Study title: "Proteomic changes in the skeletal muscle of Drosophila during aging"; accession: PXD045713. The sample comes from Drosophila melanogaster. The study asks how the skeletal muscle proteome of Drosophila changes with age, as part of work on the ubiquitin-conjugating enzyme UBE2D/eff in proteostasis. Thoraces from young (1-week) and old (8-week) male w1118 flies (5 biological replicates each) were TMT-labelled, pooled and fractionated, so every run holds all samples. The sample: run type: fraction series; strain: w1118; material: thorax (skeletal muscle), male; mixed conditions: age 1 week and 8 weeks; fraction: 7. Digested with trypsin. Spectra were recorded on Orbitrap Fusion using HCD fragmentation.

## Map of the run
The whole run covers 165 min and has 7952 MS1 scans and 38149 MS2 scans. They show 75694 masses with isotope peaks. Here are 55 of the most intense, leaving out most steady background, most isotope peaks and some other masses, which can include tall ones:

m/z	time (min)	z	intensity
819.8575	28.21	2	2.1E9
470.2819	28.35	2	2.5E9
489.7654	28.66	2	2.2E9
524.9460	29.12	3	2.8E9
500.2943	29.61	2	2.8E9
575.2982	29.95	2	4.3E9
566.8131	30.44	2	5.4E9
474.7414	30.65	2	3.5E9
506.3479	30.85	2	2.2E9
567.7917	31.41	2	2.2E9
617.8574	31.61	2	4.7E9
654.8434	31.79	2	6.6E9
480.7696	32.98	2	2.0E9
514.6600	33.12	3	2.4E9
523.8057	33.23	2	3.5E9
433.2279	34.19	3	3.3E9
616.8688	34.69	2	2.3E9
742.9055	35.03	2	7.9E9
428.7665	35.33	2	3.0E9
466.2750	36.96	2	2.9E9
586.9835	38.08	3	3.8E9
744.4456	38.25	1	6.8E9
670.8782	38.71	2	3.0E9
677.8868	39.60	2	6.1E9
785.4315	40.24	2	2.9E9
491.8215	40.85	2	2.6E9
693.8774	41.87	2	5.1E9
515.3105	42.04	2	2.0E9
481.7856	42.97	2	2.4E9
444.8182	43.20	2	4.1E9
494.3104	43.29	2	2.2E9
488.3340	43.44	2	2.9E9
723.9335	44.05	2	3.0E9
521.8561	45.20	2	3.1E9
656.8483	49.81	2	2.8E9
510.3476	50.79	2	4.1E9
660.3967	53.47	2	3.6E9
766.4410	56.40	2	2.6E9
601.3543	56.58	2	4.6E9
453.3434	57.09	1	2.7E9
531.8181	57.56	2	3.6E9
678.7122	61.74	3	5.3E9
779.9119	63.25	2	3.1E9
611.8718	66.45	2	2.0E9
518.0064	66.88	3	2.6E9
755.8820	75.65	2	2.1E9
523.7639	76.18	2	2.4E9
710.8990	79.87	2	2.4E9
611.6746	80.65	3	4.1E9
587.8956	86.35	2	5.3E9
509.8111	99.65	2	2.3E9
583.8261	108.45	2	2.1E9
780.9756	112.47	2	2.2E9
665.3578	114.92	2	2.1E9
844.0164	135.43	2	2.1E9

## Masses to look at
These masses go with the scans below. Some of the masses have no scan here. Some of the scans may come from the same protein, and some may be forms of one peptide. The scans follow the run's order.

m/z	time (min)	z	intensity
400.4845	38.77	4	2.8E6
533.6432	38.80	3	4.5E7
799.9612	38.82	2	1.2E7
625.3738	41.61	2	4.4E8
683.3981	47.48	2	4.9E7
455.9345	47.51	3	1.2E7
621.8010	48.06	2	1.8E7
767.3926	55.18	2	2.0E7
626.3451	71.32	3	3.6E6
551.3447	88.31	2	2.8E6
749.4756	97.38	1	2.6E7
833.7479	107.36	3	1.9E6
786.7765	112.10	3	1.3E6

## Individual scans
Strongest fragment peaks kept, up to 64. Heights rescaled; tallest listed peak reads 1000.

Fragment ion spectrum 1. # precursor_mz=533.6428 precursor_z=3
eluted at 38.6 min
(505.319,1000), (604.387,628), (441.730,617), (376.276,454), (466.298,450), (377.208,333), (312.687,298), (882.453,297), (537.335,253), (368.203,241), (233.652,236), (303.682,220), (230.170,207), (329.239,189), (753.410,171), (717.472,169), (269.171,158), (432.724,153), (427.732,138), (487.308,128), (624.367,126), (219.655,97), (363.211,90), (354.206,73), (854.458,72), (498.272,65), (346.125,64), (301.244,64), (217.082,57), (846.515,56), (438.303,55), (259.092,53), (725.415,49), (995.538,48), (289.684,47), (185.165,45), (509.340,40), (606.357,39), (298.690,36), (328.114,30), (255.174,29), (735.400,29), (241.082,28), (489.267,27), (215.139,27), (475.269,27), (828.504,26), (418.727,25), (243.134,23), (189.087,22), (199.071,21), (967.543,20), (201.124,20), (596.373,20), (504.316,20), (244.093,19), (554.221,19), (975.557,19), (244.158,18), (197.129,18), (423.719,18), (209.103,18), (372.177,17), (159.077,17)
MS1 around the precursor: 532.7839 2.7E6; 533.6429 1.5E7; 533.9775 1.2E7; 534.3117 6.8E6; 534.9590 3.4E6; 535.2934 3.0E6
Best hit: [TMT6plex]-VHASEELVEK[TMT6plex]
Reliability: firm
Close rivals: none
From: General odorant-binding protein 99b (Obp99b, Q9VAI6)
Annotated peaks:
| m/z | ion |
|---|---|
| 159.077 | int. AS |
| 189.087 | int. SE-CO |
| 199.071 | int. SE-H2O |
| 209.103 | int. HA |
| 215.139 | int. EL-CO |
| 217.082 | int. SE |
| 230.170 | tag ion |
| 233.652 | b2++ |
| 241.082 | int. EE-H2O |
| 243.134 | int. EL |
| 244.158 | y2-H2O++ |
| 259.092 | int. EE |
| 269.171 | b3++ |
| 301.244 | a1 |
| 303.682 | b4-H2O++ |
| 312.687 | b4++ |
| 328.114 | int. SEE-H2O |
| 329.239 | b1 |
| 346.125 | int. SEE |
| 368.203 | b5-H2O++ |
| 372.177 | int. EEL |
| 376.276 | y1 |
| 377.208 | b5++ |
| 432.724 | b6-H2O++ |
| 438.303 | a2 |
| 441.730 | b6++ |
| 466.298 | b2 |
| 487.308 | y2-H2O |
| 489.267 | b7-H2O++ |
| 498.272 | b7++ |
| 505.319 | y2 |
| 509.340 | a3 |
| 537.335 | b3 |
| 596.373 | a4 |
| 604.387 | y3 |
| 606.357 | b4-H2O |
| 624.367 | b4 |
| 717.472 | y4 |
| 725.415 | a5 |
| 735.400 | b5-H2O |
| 753.410 | b5 |
| 828.504 | y5-H2O |
| 846.515 | y5 |
| 854.458 | a6 |
| 882.453 | b6 |
| 967.543 | a7 |
| 975.557 | y6 |
| 995.538 | b7 |

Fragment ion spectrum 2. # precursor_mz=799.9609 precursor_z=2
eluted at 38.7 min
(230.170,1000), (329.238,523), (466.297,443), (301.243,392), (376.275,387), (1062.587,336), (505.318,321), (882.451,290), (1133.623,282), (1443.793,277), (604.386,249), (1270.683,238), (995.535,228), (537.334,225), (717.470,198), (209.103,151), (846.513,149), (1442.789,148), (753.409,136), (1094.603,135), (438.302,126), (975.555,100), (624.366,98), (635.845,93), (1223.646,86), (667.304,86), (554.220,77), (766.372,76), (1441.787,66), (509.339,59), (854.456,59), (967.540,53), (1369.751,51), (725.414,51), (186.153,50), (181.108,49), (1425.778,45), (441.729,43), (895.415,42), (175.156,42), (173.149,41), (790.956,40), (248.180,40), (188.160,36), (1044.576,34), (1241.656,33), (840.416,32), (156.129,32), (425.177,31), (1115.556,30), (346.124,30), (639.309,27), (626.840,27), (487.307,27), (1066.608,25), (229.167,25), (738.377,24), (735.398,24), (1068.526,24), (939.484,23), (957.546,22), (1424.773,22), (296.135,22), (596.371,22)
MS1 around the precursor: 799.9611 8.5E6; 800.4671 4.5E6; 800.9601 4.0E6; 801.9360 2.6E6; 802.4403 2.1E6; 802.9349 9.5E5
Same neutral mass as scan 1, in a different charge state and at about the same time. Shared peaks include that scan's b6++, b7, y1, y2, y3, y4, y5 and y6.
Best hit: [TMT6plex]-VHASEELVEK[TMT6plex]
Reliability: firm
Close rivals: none
From: General odorant-binding protein 99b (Obp99b, Q9VAI6)
Annotated peaks:
| m/z | ion |
|---|---|
| 181.108 | int. HA-CO |
| 209.103 | int. HA |
| 230.170 | tag ion |
| 296.135 | int. HAS |
| 301.243 | a1 |
| 329.238 | b1 |
| 346.124 | int. SEE |
| 376.275 | y1 |
| 425.177 | int. HASE |
| 438.302 | a2 |
| 441.729 | b6++ |
| 466.297 | b2 |
| 487.307 | y2-H2O |
| 505.318 | y2 |
| 509.339 | a3 |
| 537.334 | b3 |
| 596.371 | a4 |
| 604.386 | y3 |
| 624.366 | b4 |
| 626.840 | y9-H2O++ |
| 635.845 | y9++ |
| 717.470 | y4 |
| 725.414 | a5 |
| 735.398 | b5-H2O |
| 753.409 | b5 |
| 790.956 | parent-H2O++ |
| 846.513 | y5 |
| 854.456 | a6 |
| 882.451 | b6 |
| 957.546 | y6-H2O |
| 967.540 | a7 |
| 975.555 | y6 |
| 995.535 | b7 |
| 1044.576 | y7-H2O |
| 1062.587 | y7 |
| 1066.608 | a8 |
| 1094.603 | b8 |
| 1133.623 | y8 |
| 1223.646 | b9 |
| 1270.683 | y9 |

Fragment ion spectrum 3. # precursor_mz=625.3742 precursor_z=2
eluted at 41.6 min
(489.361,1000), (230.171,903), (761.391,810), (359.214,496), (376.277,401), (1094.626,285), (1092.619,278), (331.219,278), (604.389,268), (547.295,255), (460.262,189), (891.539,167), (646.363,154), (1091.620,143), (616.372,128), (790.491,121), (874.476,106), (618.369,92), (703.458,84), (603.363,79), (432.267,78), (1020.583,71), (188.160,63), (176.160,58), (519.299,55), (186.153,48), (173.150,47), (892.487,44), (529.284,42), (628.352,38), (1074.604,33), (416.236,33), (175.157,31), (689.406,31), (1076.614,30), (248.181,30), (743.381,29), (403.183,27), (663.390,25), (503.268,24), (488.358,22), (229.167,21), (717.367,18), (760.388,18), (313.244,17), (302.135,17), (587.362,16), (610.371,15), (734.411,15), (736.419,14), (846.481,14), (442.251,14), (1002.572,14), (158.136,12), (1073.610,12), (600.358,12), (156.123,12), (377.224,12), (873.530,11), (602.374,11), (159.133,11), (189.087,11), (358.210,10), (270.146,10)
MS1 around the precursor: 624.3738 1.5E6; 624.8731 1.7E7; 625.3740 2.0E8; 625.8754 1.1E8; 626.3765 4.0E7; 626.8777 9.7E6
Best hit: [TMT6plex]-ETSVDLK[TMT6plex]
Reliability: fair
Close rivals: [TMT6plex]-ETSVDIK[TMT6plex] (speculative)
From: T-complex protein 1 subunit delta (CCT4, Q9VK69)
Annotated peaks, assuming the first:
| m/z | ion |
|---|---|
| 189.087 | int. TS |
| 230.171 | tag ion |
| 302.135 | int. SVD |
| 331.219 | a1 |
| 359.214 | b1 |
| 376.277 | y1 |
| 403.183 | int. TSVD |
| 432.267 | a2 |
| 442.251 | b2-H2O |
| 460.262 | b2 |
| 489.361 | y2 |
| 519.299 | a3 |
| 529.284 | b3-H2O |
| 547.295 | b3 |
| 587.362 | y3-NH3 |
| 604.389 | y3 |
| 616.372 | parent-H2O++ |
| 618.369 | a4 |
| 628.352 | b4-H2O |
| 646.363 | b4 |
| 703.458 | y4 |
| 743.381 | b5-H2O |
| 761.391 | b5 |
| 790.491 | y5 |
| 846.481 | a6 |
| 873.530 | y6-H2O |
| 874.476 | b6 |
| 891.539 | y6 |

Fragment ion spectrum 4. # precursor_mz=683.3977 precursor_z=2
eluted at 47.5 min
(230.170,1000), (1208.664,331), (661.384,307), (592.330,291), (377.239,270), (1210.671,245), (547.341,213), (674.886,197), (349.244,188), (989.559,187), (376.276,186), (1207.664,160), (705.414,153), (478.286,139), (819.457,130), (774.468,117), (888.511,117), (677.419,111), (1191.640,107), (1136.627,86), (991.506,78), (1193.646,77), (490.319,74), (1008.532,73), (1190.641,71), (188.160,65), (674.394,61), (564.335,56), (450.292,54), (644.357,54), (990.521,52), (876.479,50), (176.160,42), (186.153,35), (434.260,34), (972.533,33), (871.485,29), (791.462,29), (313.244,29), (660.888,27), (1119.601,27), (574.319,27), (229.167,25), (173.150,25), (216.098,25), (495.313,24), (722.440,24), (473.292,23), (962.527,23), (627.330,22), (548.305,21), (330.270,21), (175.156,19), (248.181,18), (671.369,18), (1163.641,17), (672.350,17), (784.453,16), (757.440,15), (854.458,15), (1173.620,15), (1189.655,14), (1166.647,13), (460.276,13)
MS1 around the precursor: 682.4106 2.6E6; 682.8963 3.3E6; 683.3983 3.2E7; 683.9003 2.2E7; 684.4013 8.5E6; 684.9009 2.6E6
Best hit: [TMT6plex]-FTNLNGNK[TMT6plex]
Reliability: firm
Close rivals: none
From: DNA-binding protein modulo (mod, P13469)
Annotated peaks:
| m/z | ion |
|---|---|
| 216.098 | int. TN |
| 230.170 | tag ion |
| 349.244 | a1 |
| 376.276 | y1 |
| 377.239 | b1 |
| 450.292 | a2 |
| 460.276 | b2-H2O |
| 473.292 | y2-NH3 |
| 478.286 | b2 |
| 490.319 | y2 |
| 547.341 | y3 |
| 564.335 | a3 |
| 574.319 | b3-H2O |
| 592.330 | b3 |
| 644.357 | y4-NH3 |
| 661.384 | y4 |
| 674.394 | parent-H2O++ |
| 674.886 | parent-NH3++ |
| 677.419 | a4 |
| 705.414 | b4 |
| 757.440 | y5-NH3 |
| 774.468 | y5 |
| 791.462 | a5 |
| 819.457 | b5 |
| 871.485 | y6-NH3 |
| 876.479 | b6 |
| 888.511 | y6 |
| 962.527 | a7 |
| 972.533 | y7-NH3 |
| 989.559 | y7 |
| 990.521 | b7 |

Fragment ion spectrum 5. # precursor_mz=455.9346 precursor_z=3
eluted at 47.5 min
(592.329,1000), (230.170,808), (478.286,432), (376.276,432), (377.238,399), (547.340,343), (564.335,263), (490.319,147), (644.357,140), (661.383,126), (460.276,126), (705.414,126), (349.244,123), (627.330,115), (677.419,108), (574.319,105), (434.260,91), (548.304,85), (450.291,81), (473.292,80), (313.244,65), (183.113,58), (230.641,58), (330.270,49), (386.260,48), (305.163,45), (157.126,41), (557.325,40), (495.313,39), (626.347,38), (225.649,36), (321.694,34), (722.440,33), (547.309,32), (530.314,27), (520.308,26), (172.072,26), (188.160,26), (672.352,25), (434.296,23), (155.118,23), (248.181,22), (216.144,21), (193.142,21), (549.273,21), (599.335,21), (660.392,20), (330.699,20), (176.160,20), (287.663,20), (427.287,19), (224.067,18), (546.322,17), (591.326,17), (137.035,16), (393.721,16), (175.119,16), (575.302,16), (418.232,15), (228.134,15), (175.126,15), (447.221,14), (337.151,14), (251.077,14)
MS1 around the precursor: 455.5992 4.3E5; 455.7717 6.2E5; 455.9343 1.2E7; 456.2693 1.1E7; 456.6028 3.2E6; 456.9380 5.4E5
Same neutral mass as scan 4, in a different charge state and at about the same time. The peaks in common include that scan's b1, b2, b3, b4, y1, y2, y3 and y4.
Best hit: [TMT6plex]-FTNLNGNK[TMT6plex]
Reliability: firm
Close rivals: none
From: DNA-binding protein modulo (mod, P13469)
Annotated peaks:
| m/z | ion |
|---|---|
| 172.072 | int. NG |
| 228.134 | int. NL |
| 230.170 | tag ion |
| 349.244 | a1 |
| 376.276 | y1 |
| 377.238 | b1 |
| 450.291 | a2 |
| 460.276 | b2-H2O |
| 473.292 | y2-NH3 |
| 478.286 | b2 |
| 490.319 | y2 |
| 530.314 | y3-NH3 |
| 547.340 | y3 |
| 564.335 | a3 |
| 574.319 | b3-H2O |
| 575.302 | b3-NH3 |
| 592.329 | b3 |
| 644.357 | y4-NH3 |
| 661.383 | y4 |
| 677.419 | a4 |
| 705.414 | b4 |

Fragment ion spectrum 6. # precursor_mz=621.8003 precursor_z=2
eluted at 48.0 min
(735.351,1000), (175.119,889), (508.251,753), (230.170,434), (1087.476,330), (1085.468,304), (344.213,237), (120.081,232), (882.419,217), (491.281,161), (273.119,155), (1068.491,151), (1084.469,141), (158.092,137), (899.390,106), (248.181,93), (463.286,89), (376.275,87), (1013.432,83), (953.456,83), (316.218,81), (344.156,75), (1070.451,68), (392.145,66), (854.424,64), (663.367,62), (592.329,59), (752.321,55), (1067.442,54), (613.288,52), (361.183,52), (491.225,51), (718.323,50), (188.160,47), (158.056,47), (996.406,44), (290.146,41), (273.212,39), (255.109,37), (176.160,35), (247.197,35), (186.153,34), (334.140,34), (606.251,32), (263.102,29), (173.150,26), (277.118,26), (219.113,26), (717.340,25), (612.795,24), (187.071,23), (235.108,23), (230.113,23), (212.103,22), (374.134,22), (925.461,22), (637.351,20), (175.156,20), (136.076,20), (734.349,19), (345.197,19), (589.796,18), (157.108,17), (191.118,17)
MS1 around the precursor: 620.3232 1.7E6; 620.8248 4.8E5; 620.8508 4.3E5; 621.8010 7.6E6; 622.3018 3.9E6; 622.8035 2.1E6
Best hit: [TMT6plex]-NFEDFADR
Reliability: good
Close rivals: none
From: LD38689p (TTLL12, Q7JVG6)
Annotated peaks:
| m/z | ion |
|---|---|
| 120.081 | imm F |
| 157.108 | y1-H2O |
| 158.092 | y1-NH3 |
| 175.119 | y1 |
| 187.071 | int. AD |
| 191.118 | int. FA-CO |
| 219.113 | int. FA |
| 230.170 | tag ion |
| 235.108 | int. DF-CO |
| 263.102 | int. DF |
| 273.119 | y2-NH3 |
| 277.118 | int. FE |
| 290.146 | y2 |
| 316.218 | a1 |
| 334.140 | int. DFA |
| 344.156 | y3-NH3 |
| 344.213 | b1 |
| 361.183 | y3 |
| 374.134 | int. FED-H2O |
| 392.145 | int. FED |
| 463.286 | a2 |
| 491.225 | y4-NH3 |
| 491.281 | b2 |
| 508.251 | y4 |
| 592.329 | a3 |
| 606.251 | y5-NH3 |
| 612.795 | parent-H2O++ |
| 613.288 | parent-NH3++ |
| 717.340 | b4-H2O |
| 718.323 | b4-NH3 |
| 735.351 | b4 |
| 752.321 | y6 |
| 854.424 | a5 |
| 882.419 | b5 |
| 899.390 | y7 |
| 925.461 | a6 |
| 953.456 | b6 |
| 1068.491 | b7 |

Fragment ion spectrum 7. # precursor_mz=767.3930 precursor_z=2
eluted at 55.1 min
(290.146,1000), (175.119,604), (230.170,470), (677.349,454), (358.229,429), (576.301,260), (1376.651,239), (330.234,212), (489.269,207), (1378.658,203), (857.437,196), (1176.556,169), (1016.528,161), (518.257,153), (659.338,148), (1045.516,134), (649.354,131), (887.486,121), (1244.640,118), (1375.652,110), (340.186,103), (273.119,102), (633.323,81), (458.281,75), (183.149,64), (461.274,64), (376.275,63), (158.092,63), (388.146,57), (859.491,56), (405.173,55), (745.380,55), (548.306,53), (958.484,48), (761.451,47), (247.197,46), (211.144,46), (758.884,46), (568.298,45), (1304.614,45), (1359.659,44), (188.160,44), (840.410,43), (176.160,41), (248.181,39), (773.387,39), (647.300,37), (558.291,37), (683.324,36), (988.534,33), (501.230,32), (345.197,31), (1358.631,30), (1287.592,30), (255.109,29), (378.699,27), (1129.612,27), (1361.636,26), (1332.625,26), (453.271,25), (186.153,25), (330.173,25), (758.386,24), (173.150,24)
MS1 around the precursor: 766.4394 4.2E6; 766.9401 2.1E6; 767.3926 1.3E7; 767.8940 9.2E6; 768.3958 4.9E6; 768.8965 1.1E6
Best hit: [TMT6plex]-QMSTPIELDDR
Reliability: firm
Close rivals: none
From: T-complex protein 1 subunit delta (CCT4, Q9VK69)
Annotated peaks:
| m/z | ion |
|---|---|
| 158.092 | y1-NH3 |
| 175.119 | y1 |
| 183.149 | int. PI-CO |
| 211.144 | int. PI |
| 230.170 | tag ion |
| 273.119 | y2-NH3 |
| 290.146 | y2 |
| 330.234 | a1 |
| 340.186 | int. PIE |
| 358.229 | b1 |
| 388.146 | y3-NH3 |
| 405.173 | y3 |
| 453.271 | int. PIEL |
| 461.274 | a2 |
| 489.269 | b2 |
| 501.230 | y4-NH3 |
| 518.257 | y4 |
| 548.306 | a3 |
| 558.291 | b3-H2O |
| 568.298 | int. PIELD |
| 576.301 | b3 |
| 647.300 | y5 |
| 649.354 | a4 |
| 659.338 | b4-H2O |
| 677.349 | b4 |
| 683.324 | int. PIELDD |
| 758.386 | parent-H2O++ |
| 758.884 | parent-NH3++ |
| 840.410 | y7-NH3 |
| 857.437 | y7 |
| 859.491 | a6 |
| 887.486 | b6 |
| 958.484 | y8 |
| 988.534 | a7 |
| 1016.528 | b7 |
| 1045.516 | y9 |
| 1129.612 | b8 |
| 1176.556 | y10 |
| 1244.640 | b9 |
| 1359.659 | b10 |

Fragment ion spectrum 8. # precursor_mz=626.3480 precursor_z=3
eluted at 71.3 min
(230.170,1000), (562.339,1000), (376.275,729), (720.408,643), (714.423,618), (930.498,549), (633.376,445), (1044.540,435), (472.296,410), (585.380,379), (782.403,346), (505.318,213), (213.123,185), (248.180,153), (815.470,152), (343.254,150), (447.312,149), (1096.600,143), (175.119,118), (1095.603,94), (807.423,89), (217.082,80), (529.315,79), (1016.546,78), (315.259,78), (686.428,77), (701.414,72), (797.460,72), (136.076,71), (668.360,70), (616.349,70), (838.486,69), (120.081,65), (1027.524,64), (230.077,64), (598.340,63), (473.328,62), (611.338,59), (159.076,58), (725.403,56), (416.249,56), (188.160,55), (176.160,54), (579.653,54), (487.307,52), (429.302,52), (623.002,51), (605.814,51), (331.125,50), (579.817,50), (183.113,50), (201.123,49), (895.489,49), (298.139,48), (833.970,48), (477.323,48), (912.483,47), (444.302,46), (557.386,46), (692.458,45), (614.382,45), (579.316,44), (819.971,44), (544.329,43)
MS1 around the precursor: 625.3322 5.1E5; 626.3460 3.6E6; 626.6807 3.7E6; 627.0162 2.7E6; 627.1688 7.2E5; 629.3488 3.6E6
Best hit: [TMT6plex]-LELETDNLSAGEK[TMT6plex]
Reliability: firm
Close rivals: none
From: Rootletin, isoform D (Root, Q9VCD1)
Annotated peaks:
| m/z | ion |
|---|---|
| 159.076 | int. SA |
| 183.113 | int. LS-H2O |
| 201.123 | int. LS |
| 217.082 | int. TD |
| 230.077 | int. DN |
| 230.170 | tag ion |
| 315.259 | a1 |
| 331.125 | int. TDN |
| 343.254 | b1 |
| 376.275 | y1 |
| 444.302 | a2 |
| 472.296 | b2 |
| 487.307 | y2-H2O |
| 505.318 | y2 |
| 544.329 | y3-H2O |
| 557.386 | a3 |
| 562.339 | y3 |
| 585.380 | b3 |
| 616.349 | y4-NH3 |
| 633.376 | y4 |
| 686.428 | a4 |
| 714.423 | b4 |
| 720.408 | y5 |
| 797.460 | b5-H2O |
| 815.470 | b5 |
| 912.483 | b6-H2O |
| 930.498 | b6 |
| 1016.546 | a7 |
| 1044.540 | b7 |

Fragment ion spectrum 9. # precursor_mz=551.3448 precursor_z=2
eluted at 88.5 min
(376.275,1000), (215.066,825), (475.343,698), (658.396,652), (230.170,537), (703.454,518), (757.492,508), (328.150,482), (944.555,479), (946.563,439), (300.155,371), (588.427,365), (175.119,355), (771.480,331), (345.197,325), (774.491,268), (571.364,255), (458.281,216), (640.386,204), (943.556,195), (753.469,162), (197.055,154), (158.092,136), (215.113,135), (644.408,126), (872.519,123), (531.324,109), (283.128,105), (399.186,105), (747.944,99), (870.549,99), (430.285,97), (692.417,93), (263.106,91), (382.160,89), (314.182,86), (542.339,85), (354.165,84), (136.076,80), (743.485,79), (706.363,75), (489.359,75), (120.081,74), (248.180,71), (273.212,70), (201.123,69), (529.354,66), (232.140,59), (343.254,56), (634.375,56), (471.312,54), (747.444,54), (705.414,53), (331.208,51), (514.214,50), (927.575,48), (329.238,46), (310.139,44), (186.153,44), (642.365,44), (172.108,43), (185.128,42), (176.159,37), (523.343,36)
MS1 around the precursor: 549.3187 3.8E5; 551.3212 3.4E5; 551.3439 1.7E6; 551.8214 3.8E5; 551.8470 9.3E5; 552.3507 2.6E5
Best hit: [TMT6plex]-DLLSIVGR
Reliability: firm
Close rivals: none
From: LD38689p (TTLL12, Q7JVG6)
Annotated peaks:
| m/z | ion |
|---|---|
| 158.092 | y1-NH3 |
| 175.119 | y1 |
| 215.113 | y2-NH3 |
| 230.170 | tag ion |
| 232.140 | y2 |
| 314.182 | y3-NH3 |
| 331.208 | y3 |
| 345.197 | b1 |
| 430.285 | a2 |
| 458.281 | b2 |
| 531.324 | y5 |
| 542.339 | parent-H2O++ |
| 571.364 | b3 |
| 640.386 | b4-H2O |
| 644.408 | y6 |
| 658.396 | b4 |
| 743.485 | a5 |
| 753.469 | b5-H2O |
| 757.492 | y7 |
| 771.480 | b5 |
| 870.549 | b6 |
| 927.575 | b7 |

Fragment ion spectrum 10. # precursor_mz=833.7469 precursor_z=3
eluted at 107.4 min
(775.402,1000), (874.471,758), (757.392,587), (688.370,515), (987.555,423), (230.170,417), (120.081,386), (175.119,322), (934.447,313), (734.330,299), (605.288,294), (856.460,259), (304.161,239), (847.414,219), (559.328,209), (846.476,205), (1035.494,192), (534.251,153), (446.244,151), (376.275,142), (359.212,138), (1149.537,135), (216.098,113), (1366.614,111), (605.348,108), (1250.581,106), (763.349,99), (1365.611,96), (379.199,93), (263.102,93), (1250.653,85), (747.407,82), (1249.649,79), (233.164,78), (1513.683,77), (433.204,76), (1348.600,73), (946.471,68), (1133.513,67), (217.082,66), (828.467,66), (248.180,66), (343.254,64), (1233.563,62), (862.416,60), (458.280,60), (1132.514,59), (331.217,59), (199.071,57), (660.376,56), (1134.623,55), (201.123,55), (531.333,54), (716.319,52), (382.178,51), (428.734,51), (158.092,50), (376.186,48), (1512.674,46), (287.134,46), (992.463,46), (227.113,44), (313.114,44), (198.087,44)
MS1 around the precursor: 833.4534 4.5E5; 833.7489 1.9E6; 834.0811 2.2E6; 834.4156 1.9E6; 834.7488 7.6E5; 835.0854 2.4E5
Best hit: [TMT6plex]-ESLESVLFDTNTSLEATEER
Reliability: firm
Close rivals: none
From: Rootletin, isoform D (Root, Q9VCD1)
Annotated peaks:
| m/z | ion |
|---|---|
| 120.081 | imm F |
| 158.092 | y1-NH3 |
| 175.119 | y1 |
| 198.087 | int. TN-H2O |
| 199.071 | int. ES-H2O |
| 201.123 | int. SL |
| 216.098 | int. TN |
| 217.082 | int. ES |
| 230.170 | tag ion |
| 263.102 | int. FD |
| 287.134 | y2-NH3 |
| 304.161 | y2 |
| 331.217 | a1 |
| 359.212 | b1 |
| 376.186 | int. LFD |
| 433.204 | y3 |
| 446.244 | b2 |
| 531.333 | a3 |
| 534.251 | y4 |
| 559.328 | b3 |
| 605.288 | y5 |
| 660.376 | a4 |
| 688.370 | b4 |
| 716.319 | y6-H2O |
| 734.330 | y6 |
| 747.407 | a5 |
| 757.392 | b5-H2O |
| 775.402 | b5 |
| 846.476 | a6 |
| 847.414 | y7 |
| 856.460 | b6-H2O |
| 874.471 | b6 |
| 934.447 | y8 |
| 987.555 | b7 |
| 1035.494 | y9 |
| 1132.514 | y10-NH3 |
| 1133.513 | y10-NH3 isotope |
| 1134.623 | b8 |
| 1149.537 | y10 |
| 1233.563 | y11-NH3 |
| 1249.649 | b9 |
| 1250.581 | y11 |
| 1250.653 | b9 isotope |
| 1365.611 | y12 |
| 1366.614 | y12 isotope |
| 1512.674 | y13 |
| 1513.683 | y13 isotope |

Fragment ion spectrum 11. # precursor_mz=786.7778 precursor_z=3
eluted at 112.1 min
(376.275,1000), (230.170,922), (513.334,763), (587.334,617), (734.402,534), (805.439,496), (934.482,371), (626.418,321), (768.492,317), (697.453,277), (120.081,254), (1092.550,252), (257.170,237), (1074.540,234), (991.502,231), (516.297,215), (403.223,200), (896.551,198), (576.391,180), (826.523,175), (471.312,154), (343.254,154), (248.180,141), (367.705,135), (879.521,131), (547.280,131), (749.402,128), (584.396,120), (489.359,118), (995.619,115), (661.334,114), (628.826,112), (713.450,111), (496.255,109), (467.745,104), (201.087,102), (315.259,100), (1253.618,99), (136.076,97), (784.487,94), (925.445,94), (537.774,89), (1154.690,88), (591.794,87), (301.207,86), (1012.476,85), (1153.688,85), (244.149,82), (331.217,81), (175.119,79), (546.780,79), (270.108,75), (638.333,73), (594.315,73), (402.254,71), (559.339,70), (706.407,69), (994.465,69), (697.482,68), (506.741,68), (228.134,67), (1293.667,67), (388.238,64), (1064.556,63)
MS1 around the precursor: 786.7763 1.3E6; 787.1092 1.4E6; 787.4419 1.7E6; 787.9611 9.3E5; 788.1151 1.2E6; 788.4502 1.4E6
Best hit: [TMT6plex]-ASQAFAEGTISAVQAALHK[TMT6plex]
Reliability: firm
Close rivals: none
From: Rootletin, isoform D (Root, Q9VCD1)
Annotated peaks:
| m/z | ion |
|---|---|
| 120.081 | imm F |
| 201.087 | int. AE |
| 228.134 | int. VQ |
| 230.170 | tag ion |
| 257.170 | y2++ |
| 301.207 | b1 |
| 376.275 | y1 |
| 388.238 | b2 |
| 513.334 | y2 |
| 516.297 | b3 |
| 559.339 | a4 |
| 587.334 | b4 |
| 626.418 | y3 |
| 697.453 | y4 |
| 706.407 | a5 |
| 734.402 | b5 |
| 768.492 | y5 |
| 805.439 | b6 |
| 879.521 | y6-NH3 |
| 896.551 | y6 |
| 934.482 | b7 |
| 991.502 | b8 |
| 995.619 | y7 |
| 1064.556 | a9 |
| 1074.540 | b9-H2O |
| 1092.550 | b9 |
| 1153.688 | y9 |
| 1154.690 | y9 isotope |

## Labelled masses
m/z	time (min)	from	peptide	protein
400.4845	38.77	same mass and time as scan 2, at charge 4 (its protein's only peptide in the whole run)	[TMT6plex]-VHASEELVEK[TMT6plex]	Obp99b (rests on one peptide)
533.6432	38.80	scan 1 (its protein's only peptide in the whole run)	[TMT6plex]-VHASEELVEK[TMT6plex]	Obp99b (rests on one peptide)
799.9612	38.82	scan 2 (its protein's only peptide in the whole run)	[TMT6plex]-VHASEELVEK[TMT6plex]	Obp99b (rests on one peptide)
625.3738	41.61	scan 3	[TMT6plex]-ETSVDLK[TMT6plex] (I or L uncertain)	CCT4
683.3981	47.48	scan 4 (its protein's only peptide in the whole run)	[TMT6plex]-FTNLNGNK[TMT6plex]	mod (rests on one peptide)
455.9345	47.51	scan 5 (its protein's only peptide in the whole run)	[TMT6plex]-FTNLNGNK[TMT6plex]	mod (rests on one peptide)
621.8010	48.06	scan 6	[TMT6plex]-NFEDFADR	TTLL12
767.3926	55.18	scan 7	[TMT6plex]-QMSTPIELDDR	CCT4
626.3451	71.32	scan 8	[TMT6plex]-LELETDNLSAGEK[TMT6plex]	Root
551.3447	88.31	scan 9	[TMT6plex]-DLLSIVGR	TTLL12
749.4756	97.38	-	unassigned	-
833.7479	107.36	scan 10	[TMT6plex]-ESLESVLFDTNTSLEATEER	Root
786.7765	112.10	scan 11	[TMT6plex]-ASQAFAEGTISAVQAALHK[TMT6plex]	Root

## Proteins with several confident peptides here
- Scans 3 and 7: 2 peptides of T-complex protein 1 subunit delta (CCT4, Q9VK69). These scans cover residues 143-153 and 193-199 of its 533 residues.
- Scans 6 and 9: 2 peptides of LD38689p (TTLL12, Q7JVG6). These scans cover residues 315-322 and 341-348 of its 626 residues.
- Scans 8, 10 and 11: 3 peptides of Rootletin, isoform D (Root, Q9VCD1). These scans cover residues 492-510, 775-787 and 887-906 of its 2048 residues.